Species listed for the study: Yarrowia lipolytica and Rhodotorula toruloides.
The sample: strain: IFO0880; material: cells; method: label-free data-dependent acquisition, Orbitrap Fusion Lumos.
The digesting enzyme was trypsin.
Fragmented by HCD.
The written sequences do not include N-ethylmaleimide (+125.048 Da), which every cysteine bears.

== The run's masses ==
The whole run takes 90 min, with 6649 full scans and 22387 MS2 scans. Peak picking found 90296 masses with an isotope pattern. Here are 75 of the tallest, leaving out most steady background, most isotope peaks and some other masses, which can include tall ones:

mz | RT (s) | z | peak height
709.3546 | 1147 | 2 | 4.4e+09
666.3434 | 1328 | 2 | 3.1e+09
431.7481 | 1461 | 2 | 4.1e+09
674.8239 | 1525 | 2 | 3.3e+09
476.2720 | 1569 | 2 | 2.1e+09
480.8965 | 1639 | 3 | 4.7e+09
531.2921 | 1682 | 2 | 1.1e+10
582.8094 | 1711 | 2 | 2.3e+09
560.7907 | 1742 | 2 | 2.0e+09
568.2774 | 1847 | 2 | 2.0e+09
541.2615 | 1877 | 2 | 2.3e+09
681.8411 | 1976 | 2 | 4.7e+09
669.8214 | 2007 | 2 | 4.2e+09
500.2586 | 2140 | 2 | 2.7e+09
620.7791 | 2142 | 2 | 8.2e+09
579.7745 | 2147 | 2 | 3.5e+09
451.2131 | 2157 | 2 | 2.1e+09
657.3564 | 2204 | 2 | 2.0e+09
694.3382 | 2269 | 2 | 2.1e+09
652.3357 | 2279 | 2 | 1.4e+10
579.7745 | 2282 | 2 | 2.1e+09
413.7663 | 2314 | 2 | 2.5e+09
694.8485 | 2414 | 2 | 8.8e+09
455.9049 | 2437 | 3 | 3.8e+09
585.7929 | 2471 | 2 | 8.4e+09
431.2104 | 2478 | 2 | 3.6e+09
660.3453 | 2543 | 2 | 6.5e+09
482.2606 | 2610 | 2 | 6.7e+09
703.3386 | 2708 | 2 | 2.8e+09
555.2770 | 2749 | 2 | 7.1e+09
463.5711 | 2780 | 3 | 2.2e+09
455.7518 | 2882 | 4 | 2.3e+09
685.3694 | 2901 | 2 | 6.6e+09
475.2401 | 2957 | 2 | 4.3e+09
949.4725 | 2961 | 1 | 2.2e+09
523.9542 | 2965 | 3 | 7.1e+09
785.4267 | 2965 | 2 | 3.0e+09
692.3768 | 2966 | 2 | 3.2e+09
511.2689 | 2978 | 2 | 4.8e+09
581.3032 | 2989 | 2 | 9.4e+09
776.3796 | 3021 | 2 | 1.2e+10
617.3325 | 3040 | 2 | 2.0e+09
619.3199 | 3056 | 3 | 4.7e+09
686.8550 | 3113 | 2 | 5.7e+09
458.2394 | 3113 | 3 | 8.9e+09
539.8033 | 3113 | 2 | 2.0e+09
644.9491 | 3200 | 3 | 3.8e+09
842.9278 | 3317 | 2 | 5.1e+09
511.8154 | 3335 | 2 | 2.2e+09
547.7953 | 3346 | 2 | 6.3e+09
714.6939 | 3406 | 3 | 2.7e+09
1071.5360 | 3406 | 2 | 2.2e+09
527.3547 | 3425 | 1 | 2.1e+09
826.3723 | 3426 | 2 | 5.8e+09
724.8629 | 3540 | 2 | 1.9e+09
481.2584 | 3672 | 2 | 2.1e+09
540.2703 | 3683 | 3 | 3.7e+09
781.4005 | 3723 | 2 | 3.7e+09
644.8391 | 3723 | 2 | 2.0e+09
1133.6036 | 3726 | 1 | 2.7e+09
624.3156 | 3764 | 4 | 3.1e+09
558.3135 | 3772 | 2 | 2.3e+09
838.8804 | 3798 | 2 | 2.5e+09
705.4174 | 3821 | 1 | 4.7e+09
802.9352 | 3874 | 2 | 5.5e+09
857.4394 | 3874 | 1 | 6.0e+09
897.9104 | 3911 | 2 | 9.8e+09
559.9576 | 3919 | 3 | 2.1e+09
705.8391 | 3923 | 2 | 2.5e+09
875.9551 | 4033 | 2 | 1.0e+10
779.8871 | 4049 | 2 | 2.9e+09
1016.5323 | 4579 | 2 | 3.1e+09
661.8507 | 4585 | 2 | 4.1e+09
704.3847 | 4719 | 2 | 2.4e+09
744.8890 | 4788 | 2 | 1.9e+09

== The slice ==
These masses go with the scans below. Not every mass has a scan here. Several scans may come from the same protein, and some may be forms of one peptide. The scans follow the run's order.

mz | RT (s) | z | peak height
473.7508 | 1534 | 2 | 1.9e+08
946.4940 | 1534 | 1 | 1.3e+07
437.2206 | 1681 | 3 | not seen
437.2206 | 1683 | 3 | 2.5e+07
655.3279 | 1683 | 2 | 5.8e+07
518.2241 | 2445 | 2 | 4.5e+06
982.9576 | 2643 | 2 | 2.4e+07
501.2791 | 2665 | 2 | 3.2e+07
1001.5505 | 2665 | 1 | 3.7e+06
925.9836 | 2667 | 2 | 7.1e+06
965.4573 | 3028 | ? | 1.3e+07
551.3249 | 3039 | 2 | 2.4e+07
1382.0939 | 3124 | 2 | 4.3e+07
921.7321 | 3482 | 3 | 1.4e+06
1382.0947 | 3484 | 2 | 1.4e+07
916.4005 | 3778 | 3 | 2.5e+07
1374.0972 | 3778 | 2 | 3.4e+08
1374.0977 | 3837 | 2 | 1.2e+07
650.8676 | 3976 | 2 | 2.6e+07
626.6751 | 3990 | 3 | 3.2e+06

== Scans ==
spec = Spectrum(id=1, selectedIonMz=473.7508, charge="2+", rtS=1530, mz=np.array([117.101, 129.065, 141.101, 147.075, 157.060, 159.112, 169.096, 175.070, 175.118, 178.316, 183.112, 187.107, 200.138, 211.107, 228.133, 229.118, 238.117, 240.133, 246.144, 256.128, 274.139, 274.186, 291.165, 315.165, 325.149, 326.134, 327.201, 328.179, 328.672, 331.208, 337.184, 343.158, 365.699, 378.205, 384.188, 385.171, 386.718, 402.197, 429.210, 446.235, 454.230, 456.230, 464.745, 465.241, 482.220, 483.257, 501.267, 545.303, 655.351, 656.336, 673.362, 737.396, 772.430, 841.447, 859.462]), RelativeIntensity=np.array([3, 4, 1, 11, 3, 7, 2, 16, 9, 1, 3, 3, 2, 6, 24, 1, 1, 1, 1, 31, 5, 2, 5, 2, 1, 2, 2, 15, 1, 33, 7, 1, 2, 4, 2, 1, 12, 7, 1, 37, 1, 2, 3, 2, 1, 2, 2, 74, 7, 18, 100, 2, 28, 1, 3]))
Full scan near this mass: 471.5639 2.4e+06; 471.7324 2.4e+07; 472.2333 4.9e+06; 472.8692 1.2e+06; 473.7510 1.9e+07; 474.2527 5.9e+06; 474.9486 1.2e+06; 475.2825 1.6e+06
Plausible peptides:
1. SSVQVDGVR 99%
From: BY PROTMAP: gi|472587272|gb|EMS24771.1| translation initiation factor eIF-4F [Rhodosporidium toruloides NP11] gi|647401199|emb|CDR47281.1| RHTO0S14e01486g1_1 [Rhodosporidium toruloides] (FGENESH: predicted gene_2.561, A0A0K3CEB0)
Assignments: y1 +R 175.118; y2 +V 274.186; y3 +G 331.208; y4 +D 446.235; y5 +V 545.303; y6 +Q 673.362; y6^2 337.184; y7 +V 772.430; y7^2 386.718; y8 +S 859.462; b2 +SS 175.070; b3 +V 274.139; b4 +Q 402.197; b5 +V 501.267; y4-NH3 429.210; y6-H2O 655.351; y6-NH3 656.336; y6-H2O^2 328.179; y6-NH3^2 328.672; y7-NH3^2 378.205; y8-H2O 841.447; b2-H2O 157.060; b3-H2O 256.128; b4-H2O 384.188; b4-NH3 385.171; b5-H2O 483.257; a2 147.075; a3 246.144; precursor-H2O^2 464.745; precursor-NH3^2 465.241; internal SV-CO 159.112; internal SV-H2O 169.096; internal SV 187.107; internal VQ-CO 200.138; internal VQ 228.133; internal SVQ 315.165; internal VQV 327.201; internal QVD 343.158

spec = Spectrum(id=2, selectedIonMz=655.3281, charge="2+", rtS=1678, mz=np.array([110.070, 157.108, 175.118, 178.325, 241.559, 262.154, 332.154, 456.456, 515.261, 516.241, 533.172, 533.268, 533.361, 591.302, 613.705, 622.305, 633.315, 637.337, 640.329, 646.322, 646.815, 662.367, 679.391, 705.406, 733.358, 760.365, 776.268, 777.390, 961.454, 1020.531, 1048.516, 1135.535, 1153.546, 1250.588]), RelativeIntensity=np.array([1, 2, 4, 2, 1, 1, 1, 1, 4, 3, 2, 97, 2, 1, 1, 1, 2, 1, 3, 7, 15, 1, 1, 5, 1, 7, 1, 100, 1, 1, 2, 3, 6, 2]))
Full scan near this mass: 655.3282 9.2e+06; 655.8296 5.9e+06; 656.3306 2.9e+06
Plausible peptides:
1. RSVATFDPSSSR 90%
From: BY PROTMAP: gi|472587272|gb|EMS24771.1| translation initiation factor eIF-4F [Rhodosporidium toruloides NP11] gi|647401199|emb|CDR47281.1| RHTO0S14e01486g1_1 [Rhodosporidium toruloides] (FGENESH: predicted gene_2.561, A0A0K3CEB0)
Assignments: y1 +R 175.118; y2 +S 262.154; y5 +PSS 533.268; y11 1153.546; b6 662.367; b7 +D 777.390; b10 +PSS 1048.516; b11 +S 1135.535; y1-H2O 157.108; y3-NH3 332.154; y5-H2O 515.261; y5-NH3 516.241; b7-NH3 760.365; precursor-H2O^2 646.322; precursor-NH3^2 646.815

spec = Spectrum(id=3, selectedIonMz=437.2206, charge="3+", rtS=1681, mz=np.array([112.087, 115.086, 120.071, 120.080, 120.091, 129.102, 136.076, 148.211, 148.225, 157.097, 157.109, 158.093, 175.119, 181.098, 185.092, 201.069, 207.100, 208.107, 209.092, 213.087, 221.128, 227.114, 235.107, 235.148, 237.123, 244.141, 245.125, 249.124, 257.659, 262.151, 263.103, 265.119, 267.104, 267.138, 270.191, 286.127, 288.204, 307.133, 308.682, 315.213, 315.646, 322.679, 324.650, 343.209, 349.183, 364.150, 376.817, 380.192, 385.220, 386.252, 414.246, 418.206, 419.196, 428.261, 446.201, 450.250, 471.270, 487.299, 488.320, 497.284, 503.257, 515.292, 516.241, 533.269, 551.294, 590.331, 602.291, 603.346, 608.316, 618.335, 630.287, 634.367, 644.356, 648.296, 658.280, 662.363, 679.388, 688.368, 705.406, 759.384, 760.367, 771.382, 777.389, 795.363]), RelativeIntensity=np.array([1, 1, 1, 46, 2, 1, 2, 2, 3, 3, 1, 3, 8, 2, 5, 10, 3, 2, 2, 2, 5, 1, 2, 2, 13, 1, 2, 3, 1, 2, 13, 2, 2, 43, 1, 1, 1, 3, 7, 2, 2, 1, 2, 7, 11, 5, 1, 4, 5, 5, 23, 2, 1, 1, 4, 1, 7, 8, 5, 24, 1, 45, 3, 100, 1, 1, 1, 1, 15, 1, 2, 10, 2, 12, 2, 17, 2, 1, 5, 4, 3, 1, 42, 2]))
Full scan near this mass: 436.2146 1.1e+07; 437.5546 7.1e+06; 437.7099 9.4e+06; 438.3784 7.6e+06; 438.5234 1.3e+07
Same neutral mass as scan 2, at another charge and at about the same time. The peaks in common include that scan's b6, b7, y1, y2 and y5.
Plausible peptides:
1. RSVATFDPSSSR 99%
From: BY PROTMAP: gi|472587272|gb|EMS24771.1| translation initiation factor eIF-4F [Rhodosporidium toruloides NP11] gi|647401199|emb|CDR47281.1| RHTO0S14e01486g1_1 [Rhodosporidium toruloides] (FGENESH: predicted gene_2.561, A0A0K3CEB0)
Assignments: y1 +R 175.119; y2 +S 262.151; y3 +S 349.183; y5 +PS 533.269; y5^2 267.138; y6 +D 648.296; y6^2 324.650; y7 +F 795.363; b2 +RS 244.141; b3 +V 343.209; b4 +A 414.246; b5 +T 515.292; b6 +F 662.363; b7 +D 777.389; y1-H2O 157.109; y1-NH3 158.093; y2-NH3 245.125; y4-H2O 418.206; y5-NH3 516.241; y6-H2O 630.287; y6-H2O^2 315.646; b2-NH3 227.114; b5-H2O 497.284; b6-H2O 644.356; b6-H2O^2 322.679; b7-H2O 759.384; b7-NH3 760.367; b7-H2O^2 380.192; a3 315.213; a4 386.252; a5 487.299; a6 634.367; internal PS-CO 157.097; internal PS 185.092; internal DP 213.087; internal TF-CO 221.128; internal FD-CO 235.107; internal TF 249.124; internal FD 263.103; internal TFD 364.150; immonium R-NH3 112.087; immonium F 120.080

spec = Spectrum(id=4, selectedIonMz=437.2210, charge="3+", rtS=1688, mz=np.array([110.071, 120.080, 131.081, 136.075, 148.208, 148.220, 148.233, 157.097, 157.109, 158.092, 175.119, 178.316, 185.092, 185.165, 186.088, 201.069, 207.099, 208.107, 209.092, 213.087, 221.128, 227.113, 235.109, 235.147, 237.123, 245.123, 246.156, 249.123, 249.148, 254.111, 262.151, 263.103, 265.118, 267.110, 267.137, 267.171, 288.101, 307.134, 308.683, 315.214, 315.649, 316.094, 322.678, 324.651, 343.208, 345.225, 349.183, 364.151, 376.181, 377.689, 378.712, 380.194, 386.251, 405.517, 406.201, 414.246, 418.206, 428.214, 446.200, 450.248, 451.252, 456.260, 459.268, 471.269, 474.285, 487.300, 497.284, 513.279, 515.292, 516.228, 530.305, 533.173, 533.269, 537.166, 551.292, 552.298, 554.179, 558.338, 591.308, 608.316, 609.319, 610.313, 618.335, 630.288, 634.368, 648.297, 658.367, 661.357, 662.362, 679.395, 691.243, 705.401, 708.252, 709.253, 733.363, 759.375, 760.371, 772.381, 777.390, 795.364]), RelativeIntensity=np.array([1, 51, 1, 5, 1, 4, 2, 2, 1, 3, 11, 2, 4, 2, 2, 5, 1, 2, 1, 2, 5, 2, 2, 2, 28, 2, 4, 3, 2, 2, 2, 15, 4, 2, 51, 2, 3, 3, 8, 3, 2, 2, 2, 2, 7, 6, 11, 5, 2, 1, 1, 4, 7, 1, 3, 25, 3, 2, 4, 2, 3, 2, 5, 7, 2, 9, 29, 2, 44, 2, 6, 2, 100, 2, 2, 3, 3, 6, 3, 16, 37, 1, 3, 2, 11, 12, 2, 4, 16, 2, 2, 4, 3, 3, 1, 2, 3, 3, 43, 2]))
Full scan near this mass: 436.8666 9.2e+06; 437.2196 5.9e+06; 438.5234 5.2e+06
Same neutral mass as scan 2, at another charge and at about the same time. Shared peaks include scan 2's b6, b7, y1, y2 and y5.
Plausible peptides:
1. RSVATFDPSSSR 99%
From: BY PROTMAP: gi|472587272|gb|EMS24771.1| translation initiation factor eIF-4F [Rhodosporidium toruloides NP11] gi|647401199|emb|CDR47281.1| RHTO0S14e01486g1_1 [Rhodosporidium toruloides] (FGENESH: predicted gene_2.561, A0A0K3CEB0)
Assignments: y1 +R 175.119; y2 +S 262.151; y3 +S 349.183; y5 +PS 533.269; y5^2 267.137; y6 +D 648.297; y6^2 324.651; y7 +F 795.364; b3 +RSV 343.208; b4 +A 414.246; b5 +T 515.292; b6 +F 662.362; b7 +D 777.390; y1-H2O 157.109; y1-NH3 158.092; y2-NH3 245.123; y4-H2O 418.206; y6-H2O 630.288; y6-H2O^2 315.649; b2-NH3 227.113; b5-H2O 497.284; b5-H2O^2 249.148; b6-H2O^2 322.678; b7-H2O 759.375; b7-H2O^2 380.194; a3 315.214; a4 386.251; a5 487.300; a6 634.368; internal PS-CO 157.097; internal PS 185.092; internal DP 213.087; internal TF-CO 221.128; internal FD-CO 235.109; internal TF 249.123; internal FD 263.103; internal TFD 364.151; immonium F 120.080

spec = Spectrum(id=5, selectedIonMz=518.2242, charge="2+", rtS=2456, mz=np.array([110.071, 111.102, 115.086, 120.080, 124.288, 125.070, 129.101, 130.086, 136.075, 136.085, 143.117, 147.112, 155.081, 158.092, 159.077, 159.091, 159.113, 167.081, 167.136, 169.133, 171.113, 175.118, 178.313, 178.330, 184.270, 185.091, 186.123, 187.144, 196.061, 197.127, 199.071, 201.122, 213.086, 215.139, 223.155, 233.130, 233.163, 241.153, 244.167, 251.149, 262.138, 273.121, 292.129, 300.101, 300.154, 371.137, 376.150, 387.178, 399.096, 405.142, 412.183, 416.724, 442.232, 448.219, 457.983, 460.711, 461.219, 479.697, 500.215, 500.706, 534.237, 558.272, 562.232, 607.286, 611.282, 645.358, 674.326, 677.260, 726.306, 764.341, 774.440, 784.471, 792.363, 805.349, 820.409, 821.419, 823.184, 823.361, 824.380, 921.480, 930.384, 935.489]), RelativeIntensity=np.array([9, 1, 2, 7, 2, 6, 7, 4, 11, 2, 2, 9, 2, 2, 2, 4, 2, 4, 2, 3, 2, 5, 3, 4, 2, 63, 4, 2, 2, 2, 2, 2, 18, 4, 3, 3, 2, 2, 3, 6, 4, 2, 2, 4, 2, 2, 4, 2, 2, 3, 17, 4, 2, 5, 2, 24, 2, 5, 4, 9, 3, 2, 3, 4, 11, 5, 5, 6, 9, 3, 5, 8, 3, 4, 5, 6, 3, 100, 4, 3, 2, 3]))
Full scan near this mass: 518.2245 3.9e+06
Plausible peptides:
1. DPPDYWDK 99%
From: RHTO0S27e01904g1_1 (RHTO0S_27e01904g, A0A061BHU6)
Assignments: y1 +K 147.112; y2 +D 262.138; y3 +W 448.219; y4 +Y 611.282; y5 +D 726.306; y6 +P 823.361; y6^2 412.183; y7^2 +P 460.711; b2 +DP 213.086; y1-H2O 129.101; y1-NH3 130.086; y6-H2O 805.349; b3-H2O 292.129; a2 185.091; internal PDY 376.150; internal PDYW 562.232; immonium Y 136.075; immonium W 159.091

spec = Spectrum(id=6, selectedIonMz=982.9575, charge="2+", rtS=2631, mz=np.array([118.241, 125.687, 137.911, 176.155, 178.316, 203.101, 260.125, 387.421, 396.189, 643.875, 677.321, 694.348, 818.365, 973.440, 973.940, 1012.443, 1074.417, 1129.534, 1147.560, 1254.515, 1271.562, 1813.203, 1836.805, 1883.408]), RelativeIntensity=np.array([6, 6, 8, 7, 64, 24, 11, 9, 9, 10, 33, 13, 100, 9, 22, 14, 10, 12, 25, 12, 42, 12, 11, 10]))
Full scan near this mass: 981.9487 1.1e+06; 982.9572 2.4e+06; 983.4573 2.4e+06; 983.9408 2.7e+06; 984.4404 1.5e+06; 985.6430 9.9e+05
Plausible peptides:
1. GPSPQNIPNGGGAPPSNYGPS 60%
From: BY PROTMAP: gi|472587272|gb|EMS24771.1| translation initiation factor eIF-4F [Rhodosporidium toruloides NP11] gi|647401199|emb|CDR47281.1| RHTO0S14e01486g1_1 [Rhodosporidium toruloides] (FGENESH: predicted gene_2.561, A0A0K3CEB0), if the peptide is right
Assignments: y2 +PS 203.101; y3 +G 260.125; y8 818.365; y14 1271.562; b7 694.348; b13 1147.560; y14-NH3 1254.515; b7-NH3 677.321; b13-H2O 1129.534; precursor-H2O^2 973.940; internal PPSN 396.189

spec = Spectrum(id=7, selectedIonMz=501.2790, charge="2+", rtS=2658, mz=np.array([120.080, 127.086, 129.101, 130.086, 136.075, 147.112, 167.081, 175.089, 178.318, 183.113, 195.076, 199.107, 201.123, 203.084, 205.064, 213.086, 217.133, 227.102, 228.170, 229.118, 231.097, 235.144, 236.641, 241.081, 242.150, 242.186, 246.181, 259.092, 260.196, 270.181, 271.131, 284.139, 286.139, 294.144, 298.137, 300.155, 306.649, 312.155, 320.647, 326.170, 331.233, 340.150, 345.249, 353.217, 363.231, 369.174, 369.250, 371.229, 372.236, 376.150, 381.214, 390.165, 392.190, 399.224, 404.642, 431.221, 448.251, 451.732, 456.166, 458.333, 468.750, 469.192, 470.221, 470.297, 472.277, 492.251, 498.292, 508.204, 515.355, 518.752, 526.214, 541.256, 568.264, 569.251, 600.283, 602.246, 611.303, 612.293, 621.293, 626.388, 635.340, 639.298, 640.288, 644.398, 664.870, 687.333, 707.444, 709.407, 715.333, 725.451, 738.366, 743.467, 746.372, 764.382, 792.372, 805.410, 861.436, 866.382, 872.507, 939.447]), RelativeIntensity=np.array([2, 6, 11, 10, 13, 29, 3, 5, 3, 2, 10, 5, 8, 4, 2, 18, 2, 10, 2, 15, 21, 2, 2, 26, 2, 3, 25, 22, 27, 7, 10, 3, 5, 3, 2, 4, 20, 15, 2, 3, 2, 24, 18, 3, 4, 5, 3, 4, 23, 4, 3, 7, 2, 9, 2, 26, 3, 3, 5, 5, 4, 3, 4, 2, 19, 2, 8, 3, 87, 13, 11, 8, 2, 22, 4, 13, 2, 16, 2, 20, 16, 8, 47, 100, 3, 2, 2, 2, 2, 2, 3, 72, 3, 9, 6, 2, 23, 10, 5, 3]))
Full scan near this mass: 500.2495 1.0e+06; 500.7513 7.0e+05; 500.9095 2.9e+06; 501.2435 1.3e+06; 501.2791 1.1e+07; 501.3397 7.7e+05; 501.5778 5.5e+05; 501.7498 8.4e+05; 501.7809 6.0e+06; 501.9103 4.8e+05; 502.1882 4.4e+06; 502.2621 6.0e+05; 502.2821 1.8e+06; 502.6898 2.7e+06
Plausible peptides:
1. EEVEGLVVK 99%
From: BY PROTMAP: gi|472587272|gb|EMS24771.1| translation initiation factor eIF-4F [Rhodosporidium toruloides NP11] gi|647401199|emb|CDR47281.1| RHTO0S14e01486g1_1 [Rhodosporidium toruloides] (FGENESH: predicted gene_2.561, A0A0K3CEB0)
Assignments: y1 +K 147.112; y2 +V 246.181; y3 +V 345.249; y4 +L 458.333; y5 +G 515.355; y6 +E 644.398; y7 +V 743.467; y7^2 372.236; y8 +E 872.507; b2 +EE 259.092; y1-H2O 129.101; y1-NH3 130.086; y2-H2O 228.170; y6-H2O 626.388; y7-H2O 725.451; y7-H2O^2 363.231; b2-H2O 241.081; b3-H2O 340.150; b4-H2O 469.192; b5-H2O 526.214; b6-H2O 639.298; b7-H2O 738.366; a2 231.097; internal EV-CO 201.123; internal EV 229.118; internal GLV 270.181; internal VEG 286.139; internal EGL 300.155; internal GLVV 369.250; internal VEGL 399.224

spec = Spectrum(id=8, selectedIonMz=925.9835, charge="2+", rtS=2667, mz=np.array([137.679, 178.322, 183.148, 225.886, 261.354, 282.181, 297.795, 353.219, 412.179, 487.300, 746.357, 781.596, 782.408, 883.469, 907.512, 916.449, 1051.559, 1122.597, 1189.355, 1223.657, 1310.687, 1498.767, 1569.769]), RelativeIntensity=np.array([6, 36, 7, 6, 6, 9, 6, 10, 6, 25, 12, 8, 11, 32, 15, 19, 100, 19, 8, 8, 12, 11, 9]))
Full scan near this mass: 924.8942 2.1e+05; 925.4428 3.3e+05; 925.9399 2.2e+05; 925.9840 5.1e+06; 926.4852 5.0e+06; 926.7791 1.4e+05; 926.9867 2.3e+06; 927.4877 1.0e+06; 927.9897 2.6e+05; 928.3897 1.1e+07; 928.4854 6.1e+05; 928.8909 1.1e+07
Plausible peptides:
1. APIASTSTAPAPPSDAQLR 90%
From: BY PROTMAP: gi|472587272|gb|EMS24771.1| translation initiation factor eIF-4F [Rhodosporidium toruloides NP11] gi|647401199|emb|CDR47281.1| RHTO0S14e01486g1_1 [Rhodosporidium toruloides] (FGENESH: predicted gene_2.561, A0A0K3CEB0)
Assignments: y4 487.300; y8 883.469; y10 +PA 1051.559; y11 +A 1122.597; y12 +T 1223.657; y13 +S 1310.687; y15 +ST 1498.767; y16 +A 1569.769; b3 +API 282.181; b4 +A 353.219; b9-H2O 782.408

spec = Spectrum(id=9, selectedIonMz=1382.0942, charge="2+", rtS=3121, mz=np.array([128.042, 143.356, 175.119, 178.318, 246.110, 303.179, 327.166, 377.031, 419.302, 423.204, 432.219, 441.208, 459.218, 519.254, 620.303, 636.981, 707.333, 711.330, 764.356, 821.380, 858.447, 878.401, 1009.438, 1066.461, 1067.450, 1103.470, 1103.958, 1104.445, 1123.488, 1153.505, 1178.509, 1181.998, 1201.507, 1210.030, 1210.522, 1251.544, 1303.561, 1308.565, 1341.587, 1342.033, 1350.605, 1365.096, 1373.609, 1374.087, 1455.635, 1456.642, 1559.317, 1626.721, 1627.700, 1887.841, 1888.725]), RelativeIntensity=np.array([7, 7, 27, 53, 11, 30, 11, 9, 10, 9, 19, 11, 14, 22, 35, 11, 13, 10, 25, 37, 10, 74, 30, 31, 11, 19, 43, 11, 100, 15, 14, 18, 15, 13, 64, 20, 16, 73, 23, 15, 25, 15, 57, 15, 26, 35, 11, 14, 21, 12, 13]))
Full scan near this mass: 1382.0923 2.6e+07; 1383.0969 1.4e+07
Plausible peptides:
1. SASVGGVGGGFGGM[+15.9949]GNFGQGGMGGGSTSEQR 99%
From: BY PROTMAP: gi|472587272|gb|EMS24771.1| translation initiation factor eIF-4F [Rhodosporidium toruloides NP11] gi|647401199|emb|CDR47281.1| RHTO0S14e01486g1_1 [Rhodosporidium toruloides] (FGENESH: predicted gene_2.561, A0A0K3CEB0)
Assignments: y1 +R 175.119; y2 +Q 303.179; y3 +E 432.219; y4 +S 519.254; y5 +T 620.303; y6 +S 707.333; y7 +G 764.356; y8 +G 821.380; y9 +G 878.401; y10 +M 1009.438; y11 +G 1066.461; y12 +G 1123.488; y13 +Q 1251.544; y17 1626.721; y24^2 1103.470; y27^2 +GGV 1210.030; b3 +SAS 246.110; b6 +VGG 459.218; b16 1308.565; b17 +F 1455.635; y27-NH3^2 1201.507; b4-H2O 327.166; b6-H2O 441.208; precursor-NH3^2 1373.609; b17 isotope 1456.642

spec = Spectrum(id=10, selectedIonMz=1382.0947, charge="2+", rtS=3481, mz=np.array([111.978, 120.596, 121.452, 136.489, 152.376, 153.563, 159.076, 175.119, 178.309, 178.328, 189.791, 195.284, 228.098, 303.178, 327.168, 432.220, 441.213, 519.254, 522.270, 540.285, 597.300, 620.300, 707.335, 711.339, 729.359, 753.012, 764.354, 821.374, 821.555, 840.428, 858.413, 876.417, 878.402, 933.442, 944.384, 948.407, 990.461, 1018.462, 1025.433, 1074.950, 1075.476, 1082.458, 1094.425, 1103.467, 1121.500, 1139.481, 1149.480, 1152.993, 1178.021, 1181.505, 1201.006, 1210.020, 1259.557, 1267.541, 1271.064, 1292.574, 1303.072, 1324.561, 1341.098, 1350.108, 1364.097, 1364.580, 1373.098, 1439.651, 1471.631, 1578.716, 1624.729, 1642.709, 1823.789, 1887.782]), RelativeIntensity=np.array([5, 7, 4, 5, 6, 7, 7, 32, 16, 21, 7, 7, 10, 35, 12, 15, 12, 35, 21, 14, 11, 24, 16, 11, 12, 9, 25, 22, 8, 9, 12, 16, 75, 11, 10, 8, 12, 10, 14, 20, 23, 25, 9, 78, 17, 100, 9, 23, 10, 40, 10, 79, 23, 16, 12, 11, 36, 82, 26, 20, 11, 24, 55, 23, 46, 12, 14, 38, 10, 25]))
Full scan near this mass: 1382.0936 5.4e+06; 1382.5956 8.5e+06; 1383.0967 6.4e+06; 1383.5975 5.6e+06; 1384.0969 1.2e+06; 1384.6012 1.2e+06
The same precursor as scan 9, but 6 min later. A modification may sit on another residue here, which would move the fragments between the two sites. Recurring here: scan 9's y4, y5, y6, y7, y8, y9, y24^2 and y27^2.
Plausible peptides:
1. SASVGGVGGGFGGMGNFGQGGM[+15.9949]GGGSTSEQR 99%
From: BY PROTMAP: gi|472587272|gb|EMS24771.1| translation initiation factor eIF-4F [Rhodosporidium toruloides NP11] gi|647401199|emb|CDR47281.1| RHTO0S14e01486g1_1 [Rhodosporidium toruloides] (FGENESH: predicted gene_2.561, A0A0K3CEB0)
Assignments: y1 +R 175.119; y2 +Q 303.178; y3 +E 432.220; y4 +S 519.254; y5 +T 620.300; y6 +S 707.335; y7 +G 764.354; y8 +G 821.374; y9 +G 878.402; y10 +M[+15.9949] 1025.433; y11 +G 1082.458; y12 +G 1139.481; y13 +Q 1267.541; y14 +G 1324.561; y15 +F 1471.631; y17 +GN 1642.709; y20 +GGM 1887.782; y20^2 944.384; y23^2 +GGF 1074.950; y24^2 +G 1103.467; y25^2 +V 1152.993; y26^2 +G 1181.505; y27^2 +G 1210.020; y28^2 +V 1259.557; y29^2 +S 1303.072; b2 +SA 159.076; b10 729.359; b11 +F 876.417; b12 +G 933.442; b13 +G 990.461; b14 +M 1121.500; b16 +GN 1292.574; b17 +F 1439.651; b19 +GQ 1624.729; y11-CH4SO 1018.462; y12-CH4SO 1075.476; y20-CH4SO 1823.789; y27-CH4SO^2 1178.021; y27-H2O^2 1201.006; y29-CH4SO^2 1271.064; b3-H2O 228.098; b4-H2O 327.168; b6-H2O 441.213; b7-H2O 540.285; b8-H2O 597.300; b10-H2O 711.339; b11-H2O 858.413; precursor-CH4SO^2 1350.108; precursor-H2O^2 1373.098

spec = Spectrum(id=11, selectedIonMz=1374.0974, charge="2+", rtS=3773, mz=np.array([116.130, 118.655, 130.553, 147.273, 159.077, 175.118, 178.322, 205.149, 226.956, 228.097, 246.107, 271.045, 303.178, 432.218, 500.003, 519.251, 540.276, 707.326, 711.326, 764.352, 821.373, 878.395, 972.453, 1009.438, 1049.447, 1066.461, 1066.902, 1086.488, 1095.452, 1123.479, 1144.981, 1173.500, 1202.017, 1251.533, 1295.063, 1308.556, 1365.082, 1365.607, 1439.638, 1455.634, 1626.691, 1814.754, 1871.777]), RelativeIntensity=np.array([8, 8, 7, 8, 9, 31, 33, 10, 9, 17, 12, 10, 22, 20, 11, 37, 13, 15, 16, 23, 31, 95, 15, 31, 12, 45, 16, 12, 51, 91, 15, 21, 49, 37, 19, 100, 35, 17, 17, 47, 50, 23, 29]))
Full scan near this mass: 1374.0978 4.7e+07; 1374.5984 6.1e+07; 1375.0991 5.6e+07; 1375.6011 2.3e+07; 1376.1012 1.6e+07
Against scan 9, the neutral mass is about 15.99 Da lighter. Recurring here: scan 9's y7, y8, y9, y10, y11, y12, y13 and y17. Shifted by that mass, divided by the ion's charge: scan 9's b17 to 1439.638, y24^2 to 1095.452, y27^2 to 1202.017.
Plausible peptides:
1. SASVGGVGGGFGGMGNFGQGGMGGGSTSEQR 99%
From: BY PROTMAP: gi|472587272|gb|EMS24771.1| translation initiation factor eIF-4F [Rhodosporidium toruloides NP11] gi|647401199|emb|CDR47281.1| RHTO0S14e01486g1_1 [Rhodosporidium toruloides] (FGENESH: predicted gene_2.561, A0A0K3CEB0)
Assignments: y1 +R 175.118; y2 +Q 303.178; y3 +E 432.218; y4 +S 519.251; y6 +ST 707.326; y7 +G 764.352; y8 +G 821.373; y9 +G 878.395; y10 +M 1009.438; y11 +G 1066.461; y12 +G 1123.479; y13 +Q 1251.533; y14 +G 1308.556; y15 +F 1455.634; y17 +GN 1626.691; y19 +GM 1814.754; y20 +G 1871.777; y24^2 1095.452; y25^2 +V 1144.981; y26^2 +G 1173.500; y27^2 +G 1202.017; y29^2 +SV 1295.063; b2 +SA 159.077; b3 +S 246.107; b17 1439.638; y11-NH3 1049.447; b3-H2O 228.097; b7-H2O 540.276; b13-H2O 972.453; precursor-H2O^2 1365.082

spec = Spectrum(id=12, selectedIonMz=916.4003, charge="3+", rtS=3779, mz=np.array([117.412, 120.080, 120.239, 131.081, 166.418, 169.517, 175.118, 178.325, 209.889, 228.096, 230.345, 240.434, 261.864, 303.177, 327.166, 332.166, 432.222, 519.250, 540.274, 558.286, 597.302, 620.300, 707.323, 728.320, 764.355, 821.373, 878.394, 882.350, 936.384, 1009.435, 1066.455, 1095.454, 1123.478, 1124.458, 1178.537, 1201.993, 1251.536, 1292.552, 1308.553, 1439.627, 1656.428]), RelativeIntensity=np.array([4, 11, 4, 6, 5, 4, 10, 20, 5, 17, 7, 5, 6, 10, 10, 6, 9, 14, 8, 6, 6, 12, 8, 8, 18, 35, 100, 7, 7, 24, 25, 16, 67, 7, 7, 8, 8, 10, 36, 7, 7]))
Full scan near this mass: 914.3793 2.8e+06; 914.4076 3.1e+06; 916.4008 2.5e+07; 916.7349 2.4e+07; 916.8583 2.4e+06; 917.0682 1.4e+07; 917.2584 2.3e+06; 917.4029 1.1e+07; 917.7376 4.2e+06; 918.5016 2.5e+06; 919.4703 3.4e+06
Same neutral mass as scan 11, at another charge and at about the same time. The peaks in common include scan 11's y9, y10, y11, y12, y13, y14, y24^2 and y27^2.
Plausible peptides:
1. SASVGGVGGGFGGMGNFGQGGMGGGSTSEQR 99%
From: BY PROTMAP: gi|472587272|gb|EMS24771.1| translation initiation factor eIF-4F [Rhodosporidium toruloides NP11] gi|647401199|emb|CDR47281.1| RHTO0S14e01486g1_1 [Rhodosporidium toruloides] (FGENESH: predicted gene_2.561, A0A0K3CEB0)
Assignments: y1 +R 175.118; y2 +Q 303.177; y3 +E 432.222; y4 +S 519.250; y5 +T 620.300; y6 +S 707.323; y7 +G 764.355; y8 +G 821.373; y9 +G 878.394; y10 +M 1009.435; y11 +G 1066.455; y12 +G 1123.478; y13 +Q 1251.536; y14 +G 1308.553; y15^2 +F 728.320; y20^2 936.384; y24^2 1095.454; y27^2 +GGV 1201.993; b7 558.286; b15 1178.537; b16 +N 1292.552; b17 +F 1439.627; b3-H2O 228.096; b4-H2O 327.166; b7-H2O 540.274; b8-H2O 597.302; a2 131.081; immonium F 120.080

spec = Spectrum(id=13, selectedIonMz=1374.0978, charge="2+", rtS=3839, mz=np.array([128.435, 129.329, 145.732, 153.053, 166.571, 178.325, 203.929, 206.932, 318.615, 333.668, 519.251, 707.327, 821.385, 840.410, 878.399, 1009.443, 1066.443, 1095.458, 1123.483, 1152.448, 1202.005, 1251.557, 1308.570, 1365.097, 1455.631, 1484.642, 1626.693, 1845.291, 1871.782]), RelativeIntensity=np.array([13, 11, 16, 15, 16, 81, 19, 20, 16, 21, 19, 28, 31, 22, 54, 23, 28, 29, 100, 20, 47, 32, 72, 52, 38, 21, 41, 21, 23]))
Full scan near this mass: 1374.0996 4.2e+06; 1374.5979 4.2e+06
Same precursor as scan 11. The peaks in common include that scan's y12, y13, y14, y15, y17, y20, y24^2 and y27^2.
Plausible peptides:
1. SASVGGVGGGFGGMGNFGQGGMGGGSTSEQR 90%
From: BY PROTMAP: gi|472587272|gb|EMS24771.1| translation initiation factor eIF-4F [Rhodosporidium toruloides NP11] gi|647401199|emb|CDR47281.1| RHTO0S14e01486g1_1 [Rhodosporidium toruloides] (FGENESH: predicted gene_2.561, A0A0K3CEB0)
Assignments: y4 519.251; y6 +ST 707.327; y8 +GG 821.385; y9 +G 878.399; y10 +M 1009.443; y11 +G 1066.443; y12 +G 1123.483; y13 +Q 1251.557; y14 +G 1308.570; y15 +F 1455.631; y17 +GN 1626.693; y20 +GGM 1871.782; y24^2 1095.458; y27^2 +GGV 1202.005; precursor-H2O^2 1365.097

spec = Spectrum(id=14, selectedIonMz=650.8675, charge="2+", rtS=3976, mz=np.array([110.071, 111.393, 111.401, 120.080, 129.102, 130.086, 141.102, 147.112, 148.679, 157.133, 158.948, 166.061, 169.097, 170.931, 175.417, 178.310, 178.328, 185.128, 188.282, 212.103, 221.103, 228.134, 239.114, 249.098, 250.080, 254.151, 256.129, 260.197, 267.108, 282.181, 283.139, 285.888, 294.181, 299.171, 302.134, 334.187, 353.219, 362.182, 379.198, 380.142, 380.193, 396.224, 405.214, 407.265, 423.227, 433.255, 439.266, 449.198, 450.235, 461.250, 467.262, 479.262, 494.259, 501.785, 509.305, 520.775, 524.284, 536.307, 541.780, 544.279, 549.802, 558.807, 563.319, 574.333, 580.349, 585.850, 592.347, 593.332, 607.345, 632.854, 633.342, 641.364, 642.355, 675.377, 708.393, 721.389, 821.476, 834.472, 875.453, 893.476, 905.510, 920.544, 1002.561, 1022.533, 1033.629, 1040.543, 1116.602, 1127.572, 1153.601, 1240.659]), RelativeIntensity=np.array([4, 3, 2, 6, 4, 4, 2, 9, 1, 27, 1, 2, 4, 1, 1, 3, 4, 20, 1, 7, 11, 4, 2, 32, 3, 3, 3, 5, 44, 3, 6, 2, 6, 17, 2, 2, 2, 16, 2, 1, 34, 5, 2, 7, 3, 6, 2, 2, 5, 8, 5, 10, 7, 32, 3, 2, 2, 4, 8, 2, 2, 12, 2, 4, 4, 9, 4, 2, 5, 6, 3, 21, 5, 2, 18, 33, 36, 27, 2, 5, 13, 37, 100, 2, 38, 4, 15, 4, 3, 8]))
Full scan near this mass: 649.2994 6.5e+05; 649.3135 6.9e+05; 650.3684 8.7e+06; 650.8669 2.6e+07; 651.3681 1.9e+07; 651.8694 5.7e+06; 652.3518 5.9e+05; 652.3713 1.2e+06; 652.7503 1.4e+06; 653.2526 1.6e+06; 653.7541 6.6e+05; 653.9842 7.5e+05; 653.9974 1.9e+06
Plausible peptides:
1. ALNPALAGVAEFK 99%
From: BY PROTMAP: gi|472587272|gb|EMS24771.1| translation initiation factor eIF-4F [Rhodosporidium toruloides NP11] gi|647401199|emb|CDR47281.1| RHTO0S14e01486g1_1 [Rhodosporidium toruloides] (FGENESH: predicted gene_2.561, A0A0K3CEB0)
Assignments: y1 +K 147.112; y2 +F 294.181; y3 +E 423.227; y4 +A 494.259; y5 +V 593.332; y7 +AG 721.389; y8 +L 834.472; y9 +A 905.510; y10 +P 1002.561; y10^2 501.785; y11 +N 1116.602; y11^2 558.807; b2 +AL 185.128; b3 +N 299.171; b4 +P 396.224; b5 +A 467.262; b6 +L 580.349; y1-H2O 129.102; y1-NH3 130.086; y3-H2O 405.214; y11-H2O^2 549.802; b4-NH3 379.198; b5-NH3 450.235; b6-NH3 563.319; a2 157.133; a5 439.266; precursor-NH3^2 642.355; internal PA-CO 141.102; internal PA 169.097; internal NP 212.103; internal LN 228.134; internal PAL 282.181; internal NPA 283.139; internal PALA 353.219; internal PALAGV 509.305; immonium F 120.080
Probably mixed in: EHLVLTAEFLK (2+, m/z 650.37): y2 260.197; b2 267.108; b3 380.193; y3 407.265; b4 479.262; y4 536.307; b5 592.347; y5 607.345; y6 708.393; y7 821.476; b8 893.476; y8 920.544; y9 1033.629; b9 1040.543

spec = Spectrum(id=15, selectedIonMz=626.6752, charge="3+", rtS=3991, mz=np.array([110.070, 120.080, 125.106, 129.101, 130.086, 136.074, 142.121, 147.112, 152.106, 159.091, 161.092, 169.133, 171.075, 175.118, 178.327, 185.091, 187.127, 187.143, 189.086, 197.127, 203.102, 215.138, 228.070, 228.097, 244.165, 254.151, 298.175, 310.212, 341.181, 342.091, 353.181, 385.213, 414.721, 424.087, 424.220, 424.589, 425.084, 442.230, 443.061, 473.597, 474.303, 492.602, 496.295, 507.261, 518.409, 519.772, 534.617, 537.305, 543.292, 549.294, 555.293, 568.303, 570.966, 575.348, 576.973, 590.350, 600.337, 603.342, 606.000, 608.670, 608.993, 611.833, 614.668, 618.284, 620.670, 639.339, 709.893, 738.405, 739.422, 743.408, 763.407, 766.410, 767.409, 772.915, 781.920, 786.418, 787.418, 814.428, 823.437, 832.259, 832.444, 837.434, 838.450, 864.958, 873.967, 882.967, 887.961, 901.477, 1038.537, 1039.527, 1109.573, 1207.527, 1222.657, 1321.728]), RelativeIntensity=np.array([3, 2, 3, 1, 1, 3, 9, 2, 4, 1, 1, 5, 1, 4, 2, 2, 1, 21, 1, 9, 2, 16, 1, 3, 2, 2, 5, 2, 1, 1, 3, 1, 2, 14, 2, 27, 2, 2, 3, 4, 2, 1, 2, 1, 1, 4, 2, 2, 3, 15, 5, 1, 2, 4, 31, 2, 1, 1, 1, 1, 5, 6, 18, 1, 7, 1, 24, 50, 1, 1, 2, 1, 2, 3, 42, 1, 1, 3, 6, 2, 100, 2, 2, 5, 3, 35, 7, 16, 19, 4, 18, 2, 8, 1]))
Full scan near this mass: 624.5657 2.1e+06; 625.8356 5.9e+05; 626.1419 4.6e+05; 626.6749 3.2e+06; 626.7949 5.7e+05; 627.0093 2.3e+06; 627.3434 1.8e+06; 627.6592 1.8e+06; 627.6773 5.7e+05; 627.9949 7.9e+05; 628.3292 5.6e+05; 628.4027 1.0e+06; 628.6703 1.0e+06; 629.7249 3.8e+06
Plausible peptides:
1. LTTSGPVLAHYYTSLVR 99%
From: Cyclin-domain containing protein (AAT19DRAFT_9770, A0A2T0A0X8)
Assignments: y1 +R 175.118; y4 +SLV 474.303; y5 +T 575.348; y7 +YY 901.477; y8 +H 1038.537; y8^2 519.772; y9 +A 1109.573; y9^2 555.293; y10 +L 1222.657; y10^2 611.833; y11 +V 1321.728; y12^2 +P 709.893; y14^2 +SG 781.920; y15^2 +T 832.444; y16^2 +T 882.967; b2 +LT 215.138; y14-H2O^2 772.915; y15-H2O^2 823.437; y16-H2O^2 873.967; b2-H2O 197.127; b3-H2O 298.175; b5-H2O 442.230; a2 187.143; precursor-H2O^3 620.670; internal TS-CO 161.092; internal TS-H2O 171.075; internal TT-H2O 185.091; internal TS 189.086; internal TT 203.102; internal GPV 254.151; internal PVL 310.212; internal SGPV 341.181; immonium H 110.070; immonium Y 136.074

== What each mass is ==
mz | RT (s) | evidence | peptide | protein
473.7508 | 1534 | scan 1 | SSVQVDGVR | BY PROTMAP: gi|472587272|gb|EMS24771.1| translation initiation factor eIF-4F [Rhodosporidium toruloides NP11] gi|647401199|emb|CDR47281.1| RHTO0S14e01486g1_1 [Rhodosporidium toruloides] (A0A0K3CEB0)
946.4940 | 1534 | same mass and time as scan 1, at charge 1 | SSVQVDGVR | BY PROTMAP: gi|472587272|gb|EMS24771.1| translation initiation factor eIF-4F [Rhodosporidium toruloides NP11] gi|647401199|emb|CDR47281.1| RHTO0S14e01486g1_1 [Rhodosporidium toruloides] (A0A0K3CEB0)
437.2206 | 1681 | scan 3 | RSVATFDPSSSR | BY PROTMAP: gi|472587272|gb|EMS24771.1| translation initiation factor eIF-4F [Rhodosporidium toruloides NP11] gi|647401199|emb|CDR47281.1| RHTO0S14e01486g1_1 [Rhodosporidium toruloides] (A0A0K3CEB0)
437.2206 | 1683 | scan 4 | RSVATFDPSSSR | BY PROTMAP: gi|472587272|gb|EMS24771.1| translation initiation factor eIF-4F [Rhodosporidium toruloides NP11] gi|647401199|emb|CDR47281.1| RHTO0S14e01486g1_1 [Rhodosporidium toruloides] (A0A0K3CEB0)
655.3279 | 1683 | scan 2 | RSVATFDPSSSR | BY PROTMAP: gi|472587272|gb|EMS24771.1| translation initiation factor eIF-4F [Rhodosporidium toruloides NP11] gi|647401199|emb|CDR47281.1| RHTO0S14e01486g1_1 [Rhodosporidium toruloides] (A0A0K3CEB0)
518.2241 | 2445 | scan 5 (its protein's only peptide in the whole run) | DPPDYWDK | RHTO0S27e01904g1_1 (A0A061BHU6) (rests on one peptide)
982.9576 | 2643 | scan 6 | GPSPQNIPNGGGAPPSNYGPS (uncertain) | BY PROTMAP: gi|472587272|gb|EMS24771.1| translation initiation factor eIF-4F [Rhodosporidium toruloides NP11] gi|647401199|emb|CDR47281.1| RHTO0S14e01486g1_1 [Rhodosporidium toruloides] (A0A0K3CEB0), if the peptide is right
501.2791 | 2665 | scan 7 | EEVEGLVVK | BY PROTMAP: gi|472587272|gb|EMS24771.1| translation initiation factor eIF-4F [Rhodosporidium toruloides NP11] gi|647401199|emb|CDR47281.1| RHTO0S14e01486g1_1 [Rhodosporidium toruloides] (A0A0K3CEB0)
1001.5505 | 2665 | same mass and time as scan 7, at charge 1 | EEVEGLVVK | BY PROTMAP: gi|472587272|gb|EMS24771.1| translation initiation factor eIF-4F [Rhodosporidium toruloides NP11] gi|647401199|emb|CDR47281.1| RHTO0S14e01486g1_1 [Rhodosporidium toruloides] (A0A0K3CEB0)
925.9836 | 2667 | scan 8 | APIASTSTAPAPPSDAQLR | BY PROTMAP: gi|472587272|gb|EMS24771.1| translation initiation factor eIF-4F [Rhodosporidium toruloides NP11] gi|647401199|emb|CDR47281.1| RHTO0S14e01486g1_1 [Rhodosporidium toruloides] (A0A0K3CEB0)
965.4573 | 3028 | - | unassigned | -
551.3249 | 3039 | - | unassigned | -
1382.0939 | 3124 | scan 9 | SASVGGVGGGFGGM[+15.9949]GNFGQGGMGGGSTSEQR | BY PROTMAP: gi|472587272|gb|EMS24771.1| translation initiation factor eIF-4F [Rhodosporidium toruloides NP11] gi|647401199|emb|CDR47281.1| RHTO0S14e01486g1_1 [Rhodosporidium toruloides] (A0A0K3CEB0)
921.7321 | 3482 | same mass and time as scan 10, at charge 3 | SASVGGVGGGFGGMGNFGQGGM[+15.9949]GGGSTSEQR | BY PROTMAP: gi|472587272|gb|EMS24771.1| translation initiation factor eIF-4F [Rhodosporidium toruloides NP11] gi|647401199|emb|CDR47281.1| RHTO0S14e01486g1_1 [Rhodosporidium toruloides] (A0A0K3CEB0)
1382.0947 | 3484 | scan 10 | SASVGGVGGGFGGMGNFGQGGM[+15.9949]GGGSTSEQR | BY PROTMAP: gi|472587272|gb|EMS24771.1| translation initiation factor eIF-4F [Rhodosporidium toruloides NP11] gi|647401199|emb|CDR47281.1| RHTO0S14e01486g1_1 [Rhodosporidium toruloides] (A0A0K3CEB0)
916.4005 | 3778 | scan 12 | SASVGGVGGGFGGMGNFGQGGMGGGSTSEQR | BY PROTMAP: gi|472587272|gb|EMS24771.1| translation initiation factor eIF-4F [Rhodosporidium toruloides NP11] gi|647401199|emb|CDR47281.1| RHTO0S14e01486g1_1 [Rhodosporidium toruloides] (A0A0K3CEB0)
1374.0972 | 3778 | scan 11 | SASVGGVGGGFGGMGNFGQGGMGGGSTSEQR | BY PROTMAP: gi|472587272|gb|EMS24771.1| translation initiation factor eIF-4F [Rhodosporidium toruloides NP11] gi|647401199|emb|CDR47281.1| RHTO0S14e01486g1_1 [Rhodosporidium toruloides] (A0A0K3CEB0)
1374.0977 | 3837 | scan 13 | SASVGGVGGGFGGMGNFGQGGMGGGSTSEQR | BY PROTMAP: gi|472587272|gb|EMS24771.1| translation initiation factor eIF-4F [Rhodosporidium toruloides NP11] gi|647401199|emb|CDR47281.1| RHTO0S14e01486g1_1 [Rhodosporidium toruloides] (A0A0K3CEB0)
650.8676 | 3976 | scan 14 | ALNPALAGVAEFK | BY PROTMAP: gi|472587272|gb|EMS24771.1| translation initiation factor eIF-4F [Rhodosporidium toruloides NP11] gi|647401199|emb|CDR47281.1| RHTO0S14e01486g1_1 [Rhodosporidium toruloides] (A0A0K3CEB0)
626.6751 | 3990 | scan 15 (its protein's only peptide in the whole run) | LTTSGPVLAHYYTSLVR | Cyclin-domain containing protein (A0A2T0A0X8) (rests on one peptide)

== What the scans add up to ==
- Scans 1, 2, 3, 4, 7, 8, 9, 10, 11, 12, 13 and 14: 6 peptides of BY PROTMAP: gi|472587272|gb|EMS24771.1| translation initiation factor eIF-4F [Rhodosporidium toruloides NP11] gi|647401199|emb|CDR47281.1| RHTO0S14e01486g1_1 [Rhodosporidium toruloides] (FGENESH: predicted gene_2.561, A0A0K3CEB0). These scans cover residues 248-256, 352-363, 627-639, 800-808, 892-910 and 1011-1041 of its 1744 residues. Scan 6 may belong here too.